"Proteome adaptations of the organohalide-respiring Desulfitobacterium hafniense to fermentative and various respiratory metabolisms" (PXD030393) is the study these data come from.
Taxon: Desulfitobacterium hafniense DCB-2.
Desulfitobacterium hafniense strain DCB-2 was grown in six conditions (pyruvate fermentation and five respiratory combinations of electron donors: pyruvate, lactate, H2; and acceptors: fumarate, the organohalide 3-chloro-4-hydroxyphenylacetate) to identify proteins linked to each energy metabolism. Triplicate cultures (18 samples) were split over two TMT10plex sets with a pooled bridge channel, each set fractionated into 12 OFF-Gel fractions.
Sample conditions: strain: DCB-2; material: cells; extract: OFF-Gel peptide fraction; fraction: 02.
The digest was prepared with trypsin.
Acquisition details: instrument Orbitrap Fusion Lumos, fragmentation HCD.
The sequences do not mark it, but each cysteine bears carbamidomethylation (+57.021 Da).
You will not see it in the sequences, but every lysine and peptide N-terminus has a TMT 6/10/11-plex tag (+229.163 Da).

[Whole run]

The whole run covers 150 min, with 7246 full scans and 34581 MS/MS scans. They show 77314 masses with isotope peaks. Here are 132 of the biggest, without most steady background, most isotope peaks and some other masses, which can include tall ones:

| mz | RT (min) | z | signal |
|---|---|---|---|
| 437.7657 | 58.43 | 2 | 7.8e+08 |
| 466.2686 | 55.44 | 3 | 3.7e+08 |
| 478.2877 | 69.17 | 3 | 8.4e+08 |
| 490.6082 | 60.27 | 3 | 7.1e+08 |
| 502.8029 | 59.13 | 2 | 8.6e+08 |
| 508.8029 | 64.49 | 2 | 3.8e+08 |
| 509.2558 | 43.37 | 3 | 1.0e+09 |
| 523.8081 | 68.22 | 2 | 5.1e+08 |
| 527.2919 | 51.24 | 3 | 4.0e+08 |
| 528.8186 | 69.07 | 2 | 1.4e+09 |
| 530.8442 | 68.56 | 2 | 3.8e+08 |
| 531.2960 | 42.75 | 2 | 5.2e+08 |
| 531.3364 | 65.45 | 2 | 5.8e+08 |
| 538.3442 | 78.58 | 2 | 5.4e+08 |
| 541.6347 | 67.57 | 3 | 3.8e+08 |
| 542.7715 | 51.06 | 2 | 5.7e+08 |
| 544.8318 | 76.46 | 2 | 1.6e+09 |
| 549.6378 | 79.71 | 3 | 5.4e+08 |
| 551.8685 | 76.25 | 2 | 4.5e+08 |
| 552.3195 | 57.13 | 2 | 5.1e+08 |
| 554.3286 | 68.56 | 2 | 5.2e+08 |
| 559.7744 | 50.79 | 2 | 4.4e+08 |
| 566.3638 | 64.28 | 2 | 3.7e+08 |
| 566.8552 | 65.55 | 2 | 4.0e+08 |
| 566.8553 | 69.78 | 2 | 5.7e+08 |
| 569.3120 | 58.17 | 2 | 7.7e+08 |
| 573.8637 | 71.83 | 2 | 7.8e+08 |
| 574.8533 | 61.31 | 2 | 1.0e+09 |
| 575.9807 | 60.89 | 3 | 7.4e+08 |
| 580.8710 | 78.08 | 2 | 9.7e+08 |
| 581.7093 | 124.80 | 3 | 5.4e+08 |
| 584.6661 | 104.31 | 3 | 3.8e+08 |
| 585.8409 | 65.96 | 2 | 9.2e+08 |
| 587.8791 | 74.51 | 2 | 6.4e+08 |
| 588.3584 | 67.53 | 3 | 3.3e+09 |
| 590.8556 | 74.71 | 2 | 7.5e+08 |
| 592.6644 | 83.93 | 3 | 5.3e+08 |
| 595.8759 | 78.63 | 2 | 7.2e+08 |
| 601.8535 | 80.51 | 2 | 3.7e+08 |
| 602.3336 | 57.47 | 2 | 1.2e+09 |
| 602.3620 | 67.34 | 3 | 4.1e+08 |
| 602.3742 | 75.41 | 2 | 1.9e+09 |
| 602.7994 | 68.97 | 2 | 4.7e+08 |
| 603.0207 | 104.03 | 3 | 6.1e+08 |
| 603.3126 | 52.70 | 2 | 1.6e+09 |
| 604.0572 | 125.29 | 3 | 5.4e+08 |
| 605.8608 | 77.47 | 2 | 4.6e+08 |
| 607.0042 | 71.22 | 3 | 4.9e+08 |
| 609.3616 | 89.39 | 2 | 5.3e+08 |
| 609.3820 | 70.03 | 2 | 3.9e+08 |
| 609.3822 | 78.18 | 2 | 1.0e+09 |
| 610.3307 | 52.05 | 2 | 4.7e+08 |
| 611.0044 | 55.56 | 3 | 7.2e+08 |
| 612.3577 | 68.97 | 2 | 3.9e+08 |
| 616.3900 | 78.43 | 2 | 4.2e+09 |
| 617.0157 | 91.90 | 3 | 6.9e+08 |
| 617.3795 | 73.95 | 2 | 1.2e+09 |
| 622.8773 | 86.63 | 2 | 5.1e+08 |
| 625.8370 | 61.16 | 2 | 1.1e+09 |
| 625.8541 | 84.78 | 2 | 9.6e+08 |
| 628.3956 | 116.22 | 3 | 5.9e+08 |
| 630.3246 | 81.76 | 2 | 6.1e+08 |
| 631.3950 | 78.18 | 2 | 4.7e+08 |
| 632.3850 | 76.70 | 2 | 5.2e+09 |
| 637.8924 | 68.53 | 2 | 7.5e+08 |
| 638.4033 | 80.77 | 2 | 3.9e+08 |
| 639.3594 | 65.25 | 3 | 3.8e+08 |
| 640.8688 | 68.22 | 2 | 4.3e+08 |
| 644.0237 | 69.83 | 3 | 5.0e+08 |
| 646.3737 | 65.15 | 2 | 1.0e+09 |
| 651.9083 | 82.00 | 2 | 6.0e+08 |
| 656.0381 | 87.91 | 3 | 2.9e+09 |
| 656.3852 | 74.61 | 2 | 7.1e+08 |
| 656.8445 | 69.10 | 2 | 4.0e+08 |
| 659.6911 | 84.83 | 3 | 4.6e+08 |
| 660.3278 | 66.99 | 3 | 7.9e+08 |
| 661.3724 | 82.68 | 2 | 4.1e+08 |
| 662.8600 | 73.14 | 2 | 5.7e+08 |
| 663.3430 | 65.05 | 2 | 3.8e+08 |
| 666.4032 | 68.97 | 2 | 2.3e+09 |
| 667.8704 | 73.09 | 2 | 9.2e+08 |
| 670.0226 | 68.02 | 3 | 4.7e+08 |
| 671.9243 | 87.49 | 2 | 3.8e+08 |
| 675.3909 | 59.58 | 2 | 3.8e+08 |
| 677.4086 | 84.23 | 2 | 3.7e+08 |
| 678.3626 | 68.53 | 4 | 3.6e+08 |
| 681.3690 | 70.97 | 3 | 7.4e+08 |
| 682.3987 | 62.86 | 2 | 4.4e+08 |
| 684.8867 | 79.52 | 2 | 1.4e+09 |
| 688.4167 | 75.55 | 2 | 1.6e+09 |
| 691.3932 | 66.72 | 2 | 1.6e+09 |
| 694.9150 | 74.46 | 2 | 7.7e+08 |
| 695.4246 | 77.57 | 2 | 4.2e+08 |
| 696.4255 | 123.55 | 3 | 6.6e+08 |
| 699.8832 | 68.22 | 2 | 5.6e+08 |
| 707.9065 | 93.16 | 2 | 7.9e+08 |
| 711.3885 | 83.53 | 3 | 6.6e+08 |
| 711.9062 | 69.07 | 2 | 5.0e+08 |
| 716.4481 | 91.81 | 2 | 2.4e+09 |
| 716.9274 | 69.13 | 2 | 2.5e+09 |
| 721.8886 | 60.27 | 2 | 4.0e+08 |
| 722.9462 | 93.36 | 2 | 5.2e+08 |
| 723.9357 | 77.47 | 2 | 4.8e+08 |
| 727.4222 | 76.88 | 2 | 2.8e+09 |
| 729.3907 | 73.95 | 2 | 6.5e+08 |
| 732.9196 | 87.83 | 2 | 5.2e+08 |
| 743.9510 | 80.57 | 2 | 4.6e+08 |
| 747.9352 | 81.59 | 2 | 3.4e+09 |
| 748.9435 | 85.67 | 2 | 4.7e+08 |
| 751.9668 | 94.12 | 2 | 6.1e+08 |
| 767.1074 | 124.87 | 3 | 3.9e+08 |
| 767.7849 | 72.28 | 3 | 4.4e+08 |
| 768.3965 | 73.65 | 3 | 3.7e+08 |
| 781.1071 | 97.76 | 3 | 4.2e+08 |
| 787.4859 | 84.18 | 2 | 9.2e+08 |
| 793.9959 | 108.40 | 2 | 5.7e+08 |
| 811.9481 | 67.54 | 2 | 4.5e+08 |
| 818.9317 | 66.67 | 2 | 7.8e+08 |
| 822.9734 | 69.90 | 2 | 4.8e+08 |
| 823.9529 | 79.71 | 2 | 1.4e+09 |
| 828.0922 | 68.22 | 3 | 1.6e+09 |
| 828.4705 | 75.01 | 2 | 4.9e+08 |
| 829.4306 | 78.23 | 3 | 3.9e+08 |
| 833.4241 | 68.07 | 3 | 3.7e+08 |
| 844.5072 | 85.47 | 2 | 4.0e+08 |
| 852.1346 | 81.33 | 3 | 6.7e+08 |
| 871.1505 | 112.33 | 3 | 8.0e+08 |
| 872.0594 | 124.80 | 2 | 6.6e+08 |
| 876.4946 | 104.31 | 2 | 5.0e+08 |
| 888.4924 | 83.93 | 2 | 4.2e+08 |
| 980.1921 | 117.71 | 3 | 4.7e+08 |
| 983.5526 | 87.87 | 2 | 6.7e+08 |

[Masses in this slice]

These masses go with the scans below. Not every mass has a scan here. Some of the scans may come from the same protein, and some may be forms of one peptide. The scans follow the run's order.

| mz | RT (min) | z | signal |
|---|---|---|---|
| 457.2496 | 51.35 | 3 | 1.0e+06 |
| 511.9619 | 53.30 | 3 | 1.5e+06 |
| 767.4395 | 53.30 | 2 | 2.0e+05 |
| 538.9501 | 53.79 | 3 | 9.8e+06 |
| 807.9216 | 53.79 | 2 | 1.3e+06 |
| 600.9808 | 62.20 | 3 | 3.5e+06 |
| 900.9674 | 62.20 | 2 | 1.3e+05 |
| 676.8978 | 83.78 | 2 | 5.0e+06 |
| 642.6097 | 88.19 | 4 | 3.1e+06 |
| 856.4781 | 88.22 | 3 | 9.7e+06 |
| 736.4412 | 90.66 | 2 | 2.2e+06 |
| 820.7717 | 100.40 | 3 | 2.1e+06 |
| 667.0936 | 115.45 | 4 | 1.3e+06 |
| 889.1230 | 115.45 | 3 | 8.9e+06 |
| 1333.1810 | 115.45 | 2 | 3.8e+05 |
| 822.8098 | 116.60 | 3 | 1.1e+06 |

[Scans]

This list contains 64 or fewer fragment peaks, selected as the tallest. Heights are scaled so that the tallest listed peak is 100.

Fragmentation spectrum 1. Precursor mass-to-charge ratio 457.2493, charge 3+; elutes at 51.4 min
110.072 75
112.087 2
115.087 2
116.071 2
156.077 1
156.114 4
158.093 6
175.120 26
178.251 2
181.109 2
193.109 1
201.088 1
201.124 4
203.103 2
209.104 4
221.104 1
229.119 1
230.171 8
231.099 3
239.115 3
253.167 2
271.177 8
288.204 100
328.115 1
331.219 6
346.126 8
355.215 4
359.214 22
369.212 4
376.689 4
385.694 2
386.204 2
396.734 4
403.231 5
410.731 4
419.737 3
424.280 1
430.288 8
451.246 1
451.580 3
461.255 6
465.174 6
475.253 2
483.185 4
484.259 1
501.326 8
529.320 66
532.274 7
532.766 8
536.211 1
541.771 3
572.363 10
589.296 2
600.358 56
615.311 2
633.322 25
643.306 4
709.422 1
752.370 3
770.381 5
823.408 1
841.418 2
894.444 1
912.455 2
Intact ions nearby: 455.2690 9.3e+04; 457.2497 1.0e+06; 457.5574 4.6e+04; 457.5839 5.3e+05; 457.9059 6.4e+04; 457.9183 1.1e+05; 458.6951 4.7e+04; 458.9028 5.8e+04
First choice: EVAAHTEDIR, high, 99%
From: Methyl-accepting chemotaxis sensory transducer (Dhaf_4596, B8FXJ6)
Fragment annotation: {"175.120": "y1", "288.204": "y2", "403.231": "y3", "532.274": "y4", "633.322": "y5", "770.381": "y6", "385.694": "y6^2+", "841.418": "y7", "912.455": "y8", "359.214": "b1", "529.320": "b3", "600.358": "b4", "369.212": "b5^2+", "419.737": "b6^2+", "484.259": "b7^2+", "541.771": "b8^2+", "158.093": "y1-17", "271.177": "y2-17", "386.204": "y3-17", "615.311": "y5-18", "752.370": "y6-18", "376.689": "y6-18^2+", "823.408": "y7-18", "894.444": "y8-18", "410.731": "b6-18^2+", "475.253": "b7-18^2+", "532.766": "b8-18^2+", "331.219": "a1", "430.288": "a2", "501.326": "a3", "572.363": "a4", "451.246": "parent-18^3+", "181.109": "AH-28 internal", "201.124": "DI-28 internal", "203.103": "TE-28 internal", "209.104": "AH internal", "221.104": "HT-18 internal", "229.119": "DI internal", "231.099": "TE internal", "239.115": "HT internal", "328.115": "TED-18 internal", "346.126": "TED internal", "483.185": "HTED internal", "110.072": "immonium H", "112.087": "immonium R-17", "230.171": "tag ion"}

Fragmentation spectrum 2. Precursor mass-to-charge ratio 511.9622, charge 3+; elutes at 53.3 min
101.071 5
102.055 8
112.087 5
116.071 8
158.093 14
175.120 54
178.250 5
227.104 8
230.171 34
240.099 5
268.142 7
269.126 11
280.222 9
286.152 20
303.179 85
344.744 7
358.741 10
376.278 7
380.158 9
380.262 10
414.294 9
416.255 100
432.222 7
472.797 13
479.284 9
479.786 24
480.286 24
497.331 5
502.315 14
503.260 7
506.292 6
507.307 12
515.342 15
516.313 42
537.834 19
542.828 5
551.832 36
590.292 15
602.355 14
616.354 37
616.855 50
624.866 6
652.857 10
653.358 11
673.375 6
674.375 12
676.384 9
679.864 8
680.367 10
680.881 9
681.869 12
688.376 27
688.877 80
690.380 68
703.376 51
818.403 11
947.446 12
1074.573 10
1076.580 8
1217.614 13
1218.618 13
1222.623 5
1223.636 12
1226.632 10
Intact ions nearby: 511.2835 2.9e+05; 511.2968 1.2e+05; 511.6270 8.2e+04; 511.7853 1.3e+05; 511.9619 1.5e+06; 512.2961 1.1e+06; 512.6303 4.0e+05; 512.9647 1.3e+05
First choice: KEDLSAEQR, high, 99%
From: histidine kinase (Dhaf_1741, B8FPX3)
Fragment annotation: {"175.120": "y1", "303.179": "y2", "432.222": "y3", "503.260": "y4", "590.292": "y5", "703.376": "y6", "818.403": "y7", "947.446": "y8", "358.741": "b2^2+", "416.255": "b3^2+", "472.797": "b4^2+", "516.313": "b5^2+", "551.832": "b6^2+", "616.354": "b7^2+", "158.093": "y1-17", "286.152": "y2-17", "507.307": "b5-18^2+", "542.828": "b6-18^2+", "506.292": "parent-17^3+", "101.071": "immonium Q", "102.055": "immonium E", "112.087": "immonium R-17", "230.171": "tag ion", "616.855": "b7^2+ isotope"}

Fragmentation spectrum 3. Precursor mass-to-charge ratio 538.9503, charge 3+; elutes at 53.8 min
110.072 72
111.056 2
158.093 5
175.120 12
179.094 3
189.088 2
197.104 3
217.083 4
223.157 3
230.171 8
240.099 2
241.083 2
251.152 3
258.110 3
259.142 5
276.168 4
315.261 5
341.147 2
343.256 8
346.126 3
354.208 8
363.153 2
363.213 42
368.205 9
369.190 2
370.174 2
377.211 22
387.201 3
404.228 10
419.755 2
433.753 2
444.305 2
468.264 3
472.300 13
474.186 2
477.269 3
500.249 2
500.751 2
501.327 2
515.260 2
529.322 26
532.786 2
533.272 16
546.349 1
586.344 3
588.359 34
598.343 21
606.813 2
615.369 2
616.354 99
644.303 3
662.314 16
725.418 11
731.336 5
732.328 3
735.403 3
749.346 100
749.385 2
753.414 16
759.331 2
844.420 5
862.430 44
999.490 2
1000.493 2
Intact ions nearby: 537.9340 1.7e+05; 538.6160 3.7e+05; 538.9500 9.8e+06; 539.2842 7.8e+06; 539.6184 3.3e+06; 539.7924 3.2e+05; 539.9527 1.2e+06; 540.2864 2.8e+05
First choice: IEGSHLSEEQTR, high, 99%
From: Filamentation induced by cAMP protein Fic (Dhaf_1819, B8FQH3)
Fragment annotation: {"175.120": "y1", "276.168": "y2", "404.228": "y3", "533.272": "y4", "662.314": "y5", "749.346": "y6", "862.430": "y7", "999.490": "y8", "500.249": "y8^2+", "343.256": "b1", "472.300": "b2", "529.322": "b3", "616.354": "b4", "753.414": "b5", "377.211": "b5^2+", "433.753": "b6^2+", "477.269": "b7^2+", "158.093": "y1-17", "259.142": "y2-17", "387.201": "y3-17", "515.260": "y4-18", "644.303": "y5-18", "731.336": "y6-18", "732.328": "y6-17", "844.420": "y7-18", "598.343": "b4-18", "735.403": "b5-18", "368.205": "b5-18^2+", "468.264": "b7-18^2+", "532.786": "b8-18^2+", "315.261": "a1", "444.305": "a2", "501.327": "a3", "588.359": "a4", "725.418": "a5", "189.088": "SE-28 internal", "217.083": "SE internal", "223.157": "HL-28 internal", "240.099": "EQ-18 internal", "251.152": "HL internal", "258.110": "EQ internal", "346.126": "SEE internal", "474.186": "SEEQ internal", "110.072": "immonium H", "230.171": "tag ion", "500.751": "y8^2+ isotope", "1000.493": "y8 isotope"}

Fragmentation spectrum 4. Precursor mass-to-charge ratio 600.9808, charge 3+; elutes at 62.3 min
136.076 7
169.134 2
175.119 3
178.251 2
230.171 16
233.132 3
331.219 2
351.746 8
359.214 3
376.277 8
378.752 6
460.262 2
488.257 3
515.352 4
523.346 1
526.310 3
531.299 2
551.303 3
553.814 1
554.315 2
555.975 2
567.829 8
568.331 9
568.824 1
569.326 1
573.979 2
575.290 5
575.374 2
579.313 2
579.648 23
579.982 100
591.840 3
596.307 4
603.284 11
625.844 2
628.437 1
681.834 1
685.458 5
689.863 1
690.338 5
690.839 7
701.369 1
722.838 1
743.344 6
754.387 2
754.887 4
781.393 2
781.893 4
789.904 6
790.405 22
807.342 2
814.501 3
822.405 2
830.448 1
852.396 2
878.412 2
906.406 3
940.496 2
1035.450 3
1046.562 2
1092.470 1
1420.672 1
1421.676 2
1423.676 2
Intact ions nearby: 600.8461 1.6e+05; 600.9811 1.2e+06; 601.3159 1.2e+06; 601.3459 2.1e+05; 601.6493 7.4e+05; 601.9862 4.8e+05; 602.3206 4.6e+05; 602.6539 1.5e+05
First choice: EEDM[Oxidation]GYEGLRK, fairly high, 90%
From: Phosphatidylglycerol lysyltransferase C-terminal domain-containing protein (Dhaf_2382, B8FTH7)
Fragment annotation: {"376.277": "y1", "351.746": "y4^2+", "526.310": "y7^2+", "359.214": "b1", "488.257": "b2", "603.284": "b3", "807.342": "b5", "515.352": "y2-17", "628.437": "y3-17", "685.458": "y4-17", "814.501": "y5-17", "743.344": "b5-64", "906.406": "b6-64", "1035.450": "b7-64", "1092.470": "b8-64", "331.219": "a1", "460.262": "a2", "575.290": "a3", "579.648": "parent-64^3+", "136.076": "immonium Y", "230.171": "tag ion"}

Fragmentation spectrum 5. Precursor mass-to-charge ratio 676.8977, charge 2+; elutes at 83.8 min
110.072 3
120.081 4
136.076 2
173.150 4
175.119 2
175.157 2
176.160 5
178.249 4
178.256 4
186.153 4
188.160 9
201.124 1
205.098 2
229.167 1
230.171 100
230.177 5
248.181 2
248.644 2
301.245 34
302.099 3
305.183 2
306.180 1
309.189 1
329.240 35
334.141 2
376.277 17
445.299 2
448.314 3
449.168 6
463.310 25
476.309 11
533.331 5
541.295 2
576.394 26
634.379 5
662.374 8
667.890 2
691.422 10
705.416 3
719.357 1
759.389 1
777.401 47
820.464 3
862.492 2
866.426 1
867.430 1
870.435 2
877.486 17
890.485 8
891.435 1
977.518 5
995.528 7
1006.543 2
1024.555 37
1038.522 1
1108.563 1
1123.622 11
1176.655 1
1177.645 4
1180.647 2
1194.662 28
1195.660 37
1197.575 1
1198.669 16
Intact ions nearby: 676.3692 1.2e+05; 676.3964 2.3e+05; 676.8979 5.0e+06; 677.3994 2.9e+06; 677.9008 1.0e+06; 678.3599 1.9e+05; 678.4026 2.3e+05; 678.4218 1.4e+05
First choice: VFGEDISK, high, 99%
From: Radical SAM domain protein (Dhaf_2925, B8FYM5)
Fragment annotation: {"376.277": "y1", "463.310": "y2", "576.394": "y3", "691.422": "y4", "820.464": "y5", "877.486": "y6", "1024.555": "y7", "329.240": "b1", "476.309": "b2", "533.331": "b3", "662.374": "b4", "777.401": "b5", "890.485": "b6", "977.518": "b7", "445.299": "y2-18", "1006.543": "y7-18", "759.389": "b5-18", "301.245": "a1", "448.314": "a2", "634.379": "a4", "862.492": "a6", "667.890": "parent-18^2+", "201.124": "IS internal", "205.098": "FG internal", "302.099": "GED internal", "334.141": "FGE internal", "449.168": "FGED internal", "120.081": "immonium F", "230.171": "tag ion"}

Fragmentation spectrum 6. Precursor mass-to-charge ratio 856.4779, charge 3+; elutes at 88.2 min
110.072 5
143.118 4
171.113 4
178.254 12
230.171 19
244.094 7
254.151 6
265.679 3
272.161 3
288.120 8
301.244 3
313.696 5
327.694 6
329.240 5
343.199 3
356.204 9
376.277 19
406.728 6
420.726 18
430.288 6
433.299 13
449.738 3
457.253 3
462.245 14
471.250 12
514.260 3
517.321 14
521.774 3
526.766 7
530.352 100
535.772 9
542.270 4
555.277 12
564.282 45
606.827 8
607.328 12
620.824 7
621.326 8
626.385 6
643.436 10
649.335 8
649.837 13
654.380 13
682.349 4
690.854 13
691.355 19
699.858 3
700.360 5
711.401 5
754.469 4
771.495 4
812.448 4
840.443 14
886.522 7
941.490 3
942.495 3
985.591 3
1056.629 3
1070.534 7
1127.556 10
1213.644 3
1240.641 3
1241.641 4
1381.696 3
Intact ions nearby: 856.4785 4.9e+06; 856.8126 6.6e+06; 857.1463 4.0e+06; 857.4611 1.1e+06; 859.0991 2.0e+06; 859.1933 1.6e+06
First choice: VTSHGETEGIGTLAVDQLPGK, high, 99%
From: FMN-binding domain protein (Dhaf_1102, B8FZT8)
Fragment annotation: {"376.277": "y1", "433.299": "y2", "530.352": "y3", "265.679": "y3^2+", "643.436": "y4", "771.495": "y5", "886.522": "y6", "985.591": "y7", "1056.629": "y8", "329.240": "b1", "430.288": "b2", "517.321": "b3", "654.380": "b4", "327.694": "b4^2+", "711.401": "b5", "356.204": "b5^2+", "840.443": "b6", "420.726": "b6^2+", "941.490": "b7", "471.250": "b7^2+", "1070.534": "b8", "535.772": "b8^2+", "1127.556": "b9", "564.282": "b9^2+", "1240.641": "b10", "620.824": "b10^2+", "649.335": "b11^2+", "699.858": "b12^2+", "754.469": "y5-17", "462.245": "b7-18^2+", "526.766": "b8-18^2+", "555.277": "b9-18^2+", "690.854": "b12-18^2+", "301.244": "a1", "626.385": "a4", "812.448": "a6", "143.118": "GI-28 internal", "171.113": "GI internal", "244.094": "DQ internal", "254.151": "IGT-18 internal", "272.161": "IGT internal", "288.120": "GET internal", "343.199": "GTLA internal", "110.072": "immonium H", "230.171": "tag ion", "621.326": "b10^2+ isotope", "691.355": "b12-18^2+ isotope", "700.360": "b12^2+ isotope", "942.495": "b7 isotope", "1241.641": "b10 isotope"}

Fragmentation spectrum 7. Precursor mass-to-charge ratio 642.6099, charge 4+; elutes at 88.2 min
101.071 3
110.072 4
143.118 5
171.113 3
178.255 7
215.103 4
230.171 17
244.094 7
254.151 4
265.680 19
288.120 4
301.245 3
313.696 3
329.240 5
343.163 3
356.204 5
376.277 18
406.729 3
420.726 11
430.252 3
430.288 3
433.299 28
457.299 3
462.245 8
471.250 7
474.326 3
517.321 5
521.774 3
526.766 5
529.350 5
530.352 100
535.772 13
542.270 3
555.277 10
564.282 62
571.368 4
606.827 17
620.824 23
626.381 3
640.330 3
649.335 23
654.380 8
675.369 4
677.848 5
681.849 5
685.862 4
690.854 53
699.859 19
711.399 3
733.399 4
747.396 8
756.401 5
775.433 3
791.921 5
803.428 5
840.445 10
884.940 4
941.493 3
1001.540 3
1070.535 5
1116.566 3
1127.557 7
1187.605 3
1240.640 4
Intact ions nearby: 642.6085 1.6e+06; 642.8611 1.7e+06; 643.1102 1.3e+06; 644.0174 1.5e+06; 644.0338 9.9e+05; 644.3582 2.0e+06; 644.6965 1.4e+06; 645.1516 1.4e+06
The same neutral mass as scan 6, in a different charge state and at about the same time. The peaks in common include scan 6's b10, b10^2+, b11^2+, b12^2+, y1, y2, y3 and y3^2+.
First choice: VTSHGETEGIGTLAVDQLPGK, high, 99%
From: FMN-binding domain protein (Dhaf_1102, B8FZT8)
Fragment annotation: {"376.277": "y1", "433.299": "y2", "530.352": "y3", "265.680": "y3^2+", "329.240": "b1", "430.288": "b2", "517.321": "b3", "654.380": "b4", "711.399": "b5", "356.204": "b5^2+", "840.445": "b6", "420.726": "b6^2+", "941.493": "b7", "471.250": "b7^2+", "1070.535": "b8", "535.772": "b8^2+", "1127.557": "b9", "564.282": "b9^2+", "1240.640": "b10", "620.824": "b10^2+", "649.335": "b11^2+", "699.859": "b12^2+", "756.401": "b13^2+", "791.921": "b14^2+", "462.245": "b7-18^2+", "526.766": "b8-18^2+", "555.277": "b9-18^2+", "640.330": "b11-18^2+", "690.854": "b12-18^2+", "747.396": "b13-18^2+", "301.245": "a1", "626.381": "a4", "143.118": "GI-28 internal", "171.113": "GI internal", "215.103": "VD internal", "244.094": "DQ internal", "288.120": "GET internal", "343.163": "VDQ internal", "101.071": "immonium Q", "110.072": "immonium H", "230.171": "tag ion"}

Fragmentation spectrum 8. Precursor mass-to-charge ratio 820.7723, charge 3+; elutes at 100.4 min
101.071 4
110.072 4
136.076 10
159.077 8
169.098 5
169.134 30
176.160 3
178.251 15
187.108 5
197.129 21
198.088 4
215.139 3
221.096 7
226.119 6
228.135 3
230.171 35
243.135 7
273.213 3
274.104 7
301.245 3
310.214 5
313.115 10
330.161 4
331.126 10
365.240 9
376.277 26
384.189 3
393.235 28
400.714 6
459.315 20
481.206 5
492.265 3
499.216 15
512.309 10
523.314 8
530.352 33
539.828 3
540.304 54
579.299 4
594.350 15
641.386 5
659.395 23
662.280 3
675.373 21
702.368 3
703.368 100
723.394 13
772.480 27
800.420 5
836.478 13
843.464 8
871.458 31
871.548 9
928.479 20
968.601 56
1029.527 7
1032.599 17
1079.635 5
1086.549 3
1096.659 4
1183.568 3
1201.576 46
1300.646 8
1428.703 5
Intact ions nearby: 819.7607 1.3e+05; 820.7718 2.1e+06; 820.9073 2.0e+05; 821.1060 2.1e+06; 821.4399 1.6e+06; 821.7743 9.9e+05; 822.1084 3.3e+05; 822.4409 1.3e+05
First choice: YFYPAGTGDVQPVLEAM[Oxidation]K, high, 99%
From: Phosphatidylglycerol lysyltransferase C-terminal domain-containing protein (Dhaf_2382, B8FTH7)
Fragment annotation: {"376.277": "y1", "523.314": "y2", "594.350": "y3", "723.394": "y4", "836.478": "y5", "1032.599": "y7", "393.235": "b1", "540.304": "b2", "703.368": "b3", "800.420": "b4", "871.458": "b5", "928.479": "b6", "1029.527": "b7", "1086.549": "b8", "1201.576": "b9", "1300.646": "b10", "1428.703": "b11", "459.315": "y2-64", "530.352": "y3-64", "659.395": "y4-64", "772.480": "y5-64", "871.548": "y6-64", "968.601": "y7-64", "1096.659": "y8-64", "1183.568": "b9-18", "365.240": "a1", "512.309": "a2", "675.373": "a3", "843.464": "a5", "159.077": "GT internal", "169.098": "PA internal", "169.134": "PV-28 internal", "197.129": "PV internal", "215.139": "LE-28 internal", "226.119": "QP internal", "228.135": "VQ internal", "243.135": "LE internal", "274.104": "TGD internal", "310.214": "PVL internal", "331.126": "GTGD internal", "384.189": "PAGTG internal", "499.216": "PAGTGD internal", "101.071": "immonium Q", "136.076": "immonium Y", "230.171": "tag ion"}

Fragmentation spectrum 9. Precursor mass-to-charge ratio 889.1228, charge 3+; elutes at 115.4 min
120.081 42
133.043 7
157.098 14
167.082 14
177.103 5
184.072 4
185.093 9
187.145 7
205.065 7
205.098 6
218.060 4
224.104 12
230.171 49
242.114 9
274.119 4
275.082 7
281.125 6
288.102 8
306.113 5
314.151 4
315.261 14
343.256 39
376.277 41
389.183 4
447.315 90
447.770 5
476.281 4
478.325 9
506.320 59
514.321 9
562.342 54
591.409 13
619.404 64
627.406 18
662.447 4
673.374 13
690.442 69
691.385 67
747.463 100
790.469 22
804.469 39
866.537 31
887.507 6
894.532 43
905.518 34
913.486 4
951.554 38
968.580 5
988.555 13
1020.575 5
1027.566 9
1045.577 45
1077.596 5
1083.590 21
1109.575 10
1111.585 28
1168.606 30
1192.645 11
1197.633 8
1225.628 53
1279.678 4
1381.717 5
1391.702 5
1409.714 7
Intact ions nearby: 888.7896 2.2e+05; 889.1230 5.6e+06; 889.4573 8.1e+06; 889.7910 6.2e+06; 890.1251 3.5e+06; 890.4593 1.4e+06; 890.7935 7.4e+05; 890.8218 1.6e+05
First choice: LYLAGFGCGGPSFGM[Oxidation]TLEDAK, high, 99%
From: HesB/YadR/YfhF-family protein (Dhaf_3213, B8G1I0)
Fragment annotation: {"376.277": "y1", "447.315": "y2", "562.342": "y3", "691.385": "y4", "804.469": "y5", "905.518": "y6", "1109.575": "y8", "343.256": "b1", "506.320": "b2", "619.404": "b3", "690.442": "b4", "747.463": "b5", "894.532": "b6", "951.554": "b7", "1111.585": "b8", "1168.606": "b9", "1225.628": "b10", "1409.714": "b12", "673.374": "y4-18", "887.507": "y6-18", "988.555": "y7-64", "1045.577": "y8-64", "1192.645": "y9-64", "1279.678": "y10-64", "1391.702": "b12-18", "315.261": "a1", "478.325": "a2", "591.409": "a3", "662.447": "a4", "866.537": "a6", "1083.590": "a8", "1197.633": "a10", "1381.717": "a12", "157.098": "PS-28 internal", "167.082": "PS-18 internal", "177.103": "GF-28 internal", "185.093": "PS internal", "205.065": "GM[Oxidation] internal", "205.098": "GF internal", "218.060": "GC internal", "224.104": "GPS-18 internal", "242.114": "GPS internal", "275.082": "GCG internal", "288.102": "GM[Oxidation]T-18 internal", "306.113": "GM[Oxidation]T internal", "389.183": "GPSF internal", "120.081": "immonium F", "133.043": "immonium C(cam)", "230.171": "tag ion"}

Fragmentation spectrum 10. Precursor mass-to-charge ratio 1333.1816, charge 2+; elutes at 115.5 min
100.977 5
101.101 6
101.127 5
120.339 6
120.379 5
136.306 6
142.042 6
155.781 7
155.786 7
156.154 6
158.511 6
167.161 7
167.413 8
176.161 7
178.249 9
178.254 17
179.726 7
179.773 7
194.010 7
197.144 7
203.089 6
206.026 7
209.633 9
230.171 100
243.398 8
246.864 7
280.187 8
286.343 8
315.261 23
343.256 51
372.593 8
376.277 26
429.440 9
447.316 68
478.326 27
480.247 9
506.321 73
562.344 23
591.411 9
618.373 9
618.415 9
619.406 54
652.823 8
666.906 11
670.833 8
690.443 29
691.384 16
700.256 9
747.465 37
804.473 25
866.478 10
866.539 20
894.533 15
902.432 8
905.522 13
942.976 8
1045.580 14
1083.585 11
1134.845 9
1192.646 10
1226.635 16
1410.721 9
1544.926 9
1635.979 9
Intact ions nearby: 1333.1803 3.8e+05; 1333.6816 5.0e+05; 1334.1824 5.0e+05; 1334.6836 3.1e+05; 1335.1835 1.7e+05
Same neutral mass as scan 9, at another charge and at about the same time. The peaks in common include scan 9's b5, b6, y1, y2, y3, y4, y5 and y6.
First choice: LYLAGFGCGGPSFGM[Oxidation]TLEDAK, high, 99%
From: HesB/YadR/YfhF-family protein (Dhaf_3213, B8G1I0)
Fragment annotation: {"376.277": "y1", "447.316": "y2", "562.344": "y3", "691.384": "y4", "804.473": "y5", "905.522": "y6", "343.256": "b1", "506.321": "b2", "619.406": "b3", "690.443": "b4", "747.465": "b5", "894.533": "b6", "1045.580": "y8-64", "1192.646": "y9-64", "315.261": "a1", "478.326": "a2", "591.411": "a3", "866.539": "a6", "230.171": "tag ion"}

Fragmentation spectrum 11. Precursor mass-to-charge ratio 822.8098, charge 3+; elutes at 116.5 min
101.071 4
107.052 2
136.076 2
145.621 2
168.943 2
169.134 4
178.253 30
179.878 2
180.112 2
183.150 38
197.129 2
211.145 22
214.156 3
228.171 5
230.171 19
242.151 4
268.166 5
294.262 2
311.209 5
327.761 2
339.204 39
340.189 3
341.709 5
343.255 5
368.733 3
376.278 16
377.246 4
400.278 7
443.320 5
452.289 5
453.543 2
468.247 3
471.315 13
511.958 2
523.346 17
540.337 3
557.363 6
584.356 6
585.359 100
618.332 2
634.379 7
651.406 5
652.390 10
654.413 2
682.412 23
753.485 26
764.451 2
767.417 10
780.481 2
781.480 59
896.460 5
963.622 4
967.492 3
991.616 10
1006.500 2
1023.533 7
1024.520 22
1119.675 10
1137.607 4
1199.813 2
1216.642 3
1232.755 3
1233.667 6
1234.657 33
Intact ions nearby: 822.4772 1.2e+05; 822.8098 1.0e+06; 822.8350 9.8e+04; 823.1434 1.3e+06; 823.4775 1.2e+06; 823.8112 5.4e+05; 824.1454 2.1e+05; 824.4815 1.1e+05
First choice: LGANPVPIQIPIGAEDQ[Deamidated]FK, fairly high, 95%
From: Elongation factor G (fusA, B8G1W3)
Fragment annotation: {"376.278": "y1", "523.346": "y2", "652.390": "y3", "767.417": "y4", "896.460": "y5", "967.492": "y6", "1024.520": "y7", "1137.607": "y8", "1234.657": "y9", "343.255": "b1", "400.278": "b2", "471.315": "b3", "585.359": "b4", "682.412": "b5", "781.480": "b6", "991.616": "b8", "1119.675": "b9", "1232.755": "b10", "634.379": "y3-18", "1006.500": "y7-18", "1216.642": "y9-18", "764.451": "b6-17", "443.320": "a3", "557.363": "a4", "654.413": "a5", "753.485": "a6", "963.622": "a8", "169.134": "PV-28 internal", "183.150": "PI-28 internal", "197.129": "PV internal", "211.145": "PI internal", "214.156": "IQ-28 internal", "242.151": "IQ internal", "268.166": "PIG internal", "339.204": "PIQ internal", "452.289": "PIQI internal", "468.247": "PIGAE internal", "101.071": "immonium Q", "230.171": "tag ion"}

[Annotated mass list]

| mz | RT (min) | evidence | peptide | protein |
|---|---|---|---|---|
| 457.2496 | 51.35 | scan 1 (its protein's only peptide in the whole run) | EVAAHTEDIR | Methyl-accepting chemotaxis sensory transducer (B8FXJ6) (rests on one peptide) |
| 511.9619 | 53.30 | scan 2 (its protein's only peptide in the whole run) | KEDLSAEQR | histidine kinase (B8FPX3) (rests on one peptide) |
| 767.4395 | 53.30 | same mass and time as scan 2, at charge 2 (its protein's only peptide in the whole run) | KEDLSAEQR | histidine kinase (B8FPX3) (rests on one peptide) |
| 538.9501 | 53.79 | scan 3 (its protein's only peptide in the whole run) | IEGSHLSEEQTR | Filamentation induced by cAMP protein Fic (B8FQH3) (rests on one peptide) |
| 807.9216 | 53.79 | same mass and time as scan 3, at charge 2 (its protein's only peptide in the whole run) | IEGSHLSEEQTR | Filamentation induced by cAMP protein Fic (B8FQH3) (rests on one peptide) |
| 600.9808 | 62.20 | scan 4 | EEDM[Oxidation]GYEGLRK | Phosphatidylglycerol lysyltransferase C-terminal domain-containing protein (B8FTH7) |
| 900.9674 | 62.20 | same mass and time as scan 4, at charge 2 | EEDM[Oxidation]GYEGLRK | Phosphatidylglycerol lysyltransferase C-terminal domain-containing protein (B8FTH7) |
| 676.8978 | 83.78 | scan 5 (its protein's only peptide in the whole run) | VFGEDISK | Radical SAM domain protein (B8FYM5) (rests on one peptide) |
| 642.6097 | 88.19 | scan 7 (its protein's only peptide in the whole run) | VTSHGETEGIGTLAVDQLPGK | FMN-binding domain protein (B8FZT8) (rests on one peptide) |
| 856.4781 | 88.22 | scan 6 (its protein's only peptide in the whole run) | VTSHGETEGIGTLAVDQLPGK | FMN-binding domain protein (B8FZT8) (rests on one peptide) |
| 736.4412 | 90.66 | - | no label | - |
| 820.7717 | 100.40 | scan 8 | YFYPAGTGDVQPVLEAM[Oxidation]K | Phosphatidylglycerol lysyltransferase C-terminal domain-containing protein (B8FTH7) |
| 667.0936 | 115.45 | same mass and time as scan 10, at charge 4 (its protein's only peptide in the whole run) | LYLAGFGCGGPSFGM[Oxidation]TLEDAK | HesB/YadR/YfhF-family protein (B8G1I0) (rests on one peptide) |
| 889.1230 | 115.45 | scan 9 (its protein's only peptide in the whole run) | LYLAGFGCGGPSFGM[Oxidation]TLEDAK | HesB/YadR/YfhF-family protein (B8G1I0) (rests on one peptide) |
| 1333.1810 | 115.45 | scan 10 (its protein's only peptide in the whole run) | LYLAGFGCGGPSFGM[Oxidation]TLEDAK | HesB/YadR/YfhF-family protein (B8G1I0) (rests on one peptide) |
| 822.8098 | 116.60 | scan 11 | LGANPVPIQIPIGAEDQ[Deamidated]FK | fusA |

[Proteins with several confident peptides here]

- Scans 4 and 8: 2 peptides of Phosphatidylglycerol lysyltransferase C-terminal domain-containing protein (Dhaf_2382, B8FTH7). These scans cover residues 64-81 and 269-279 of its 299 residues.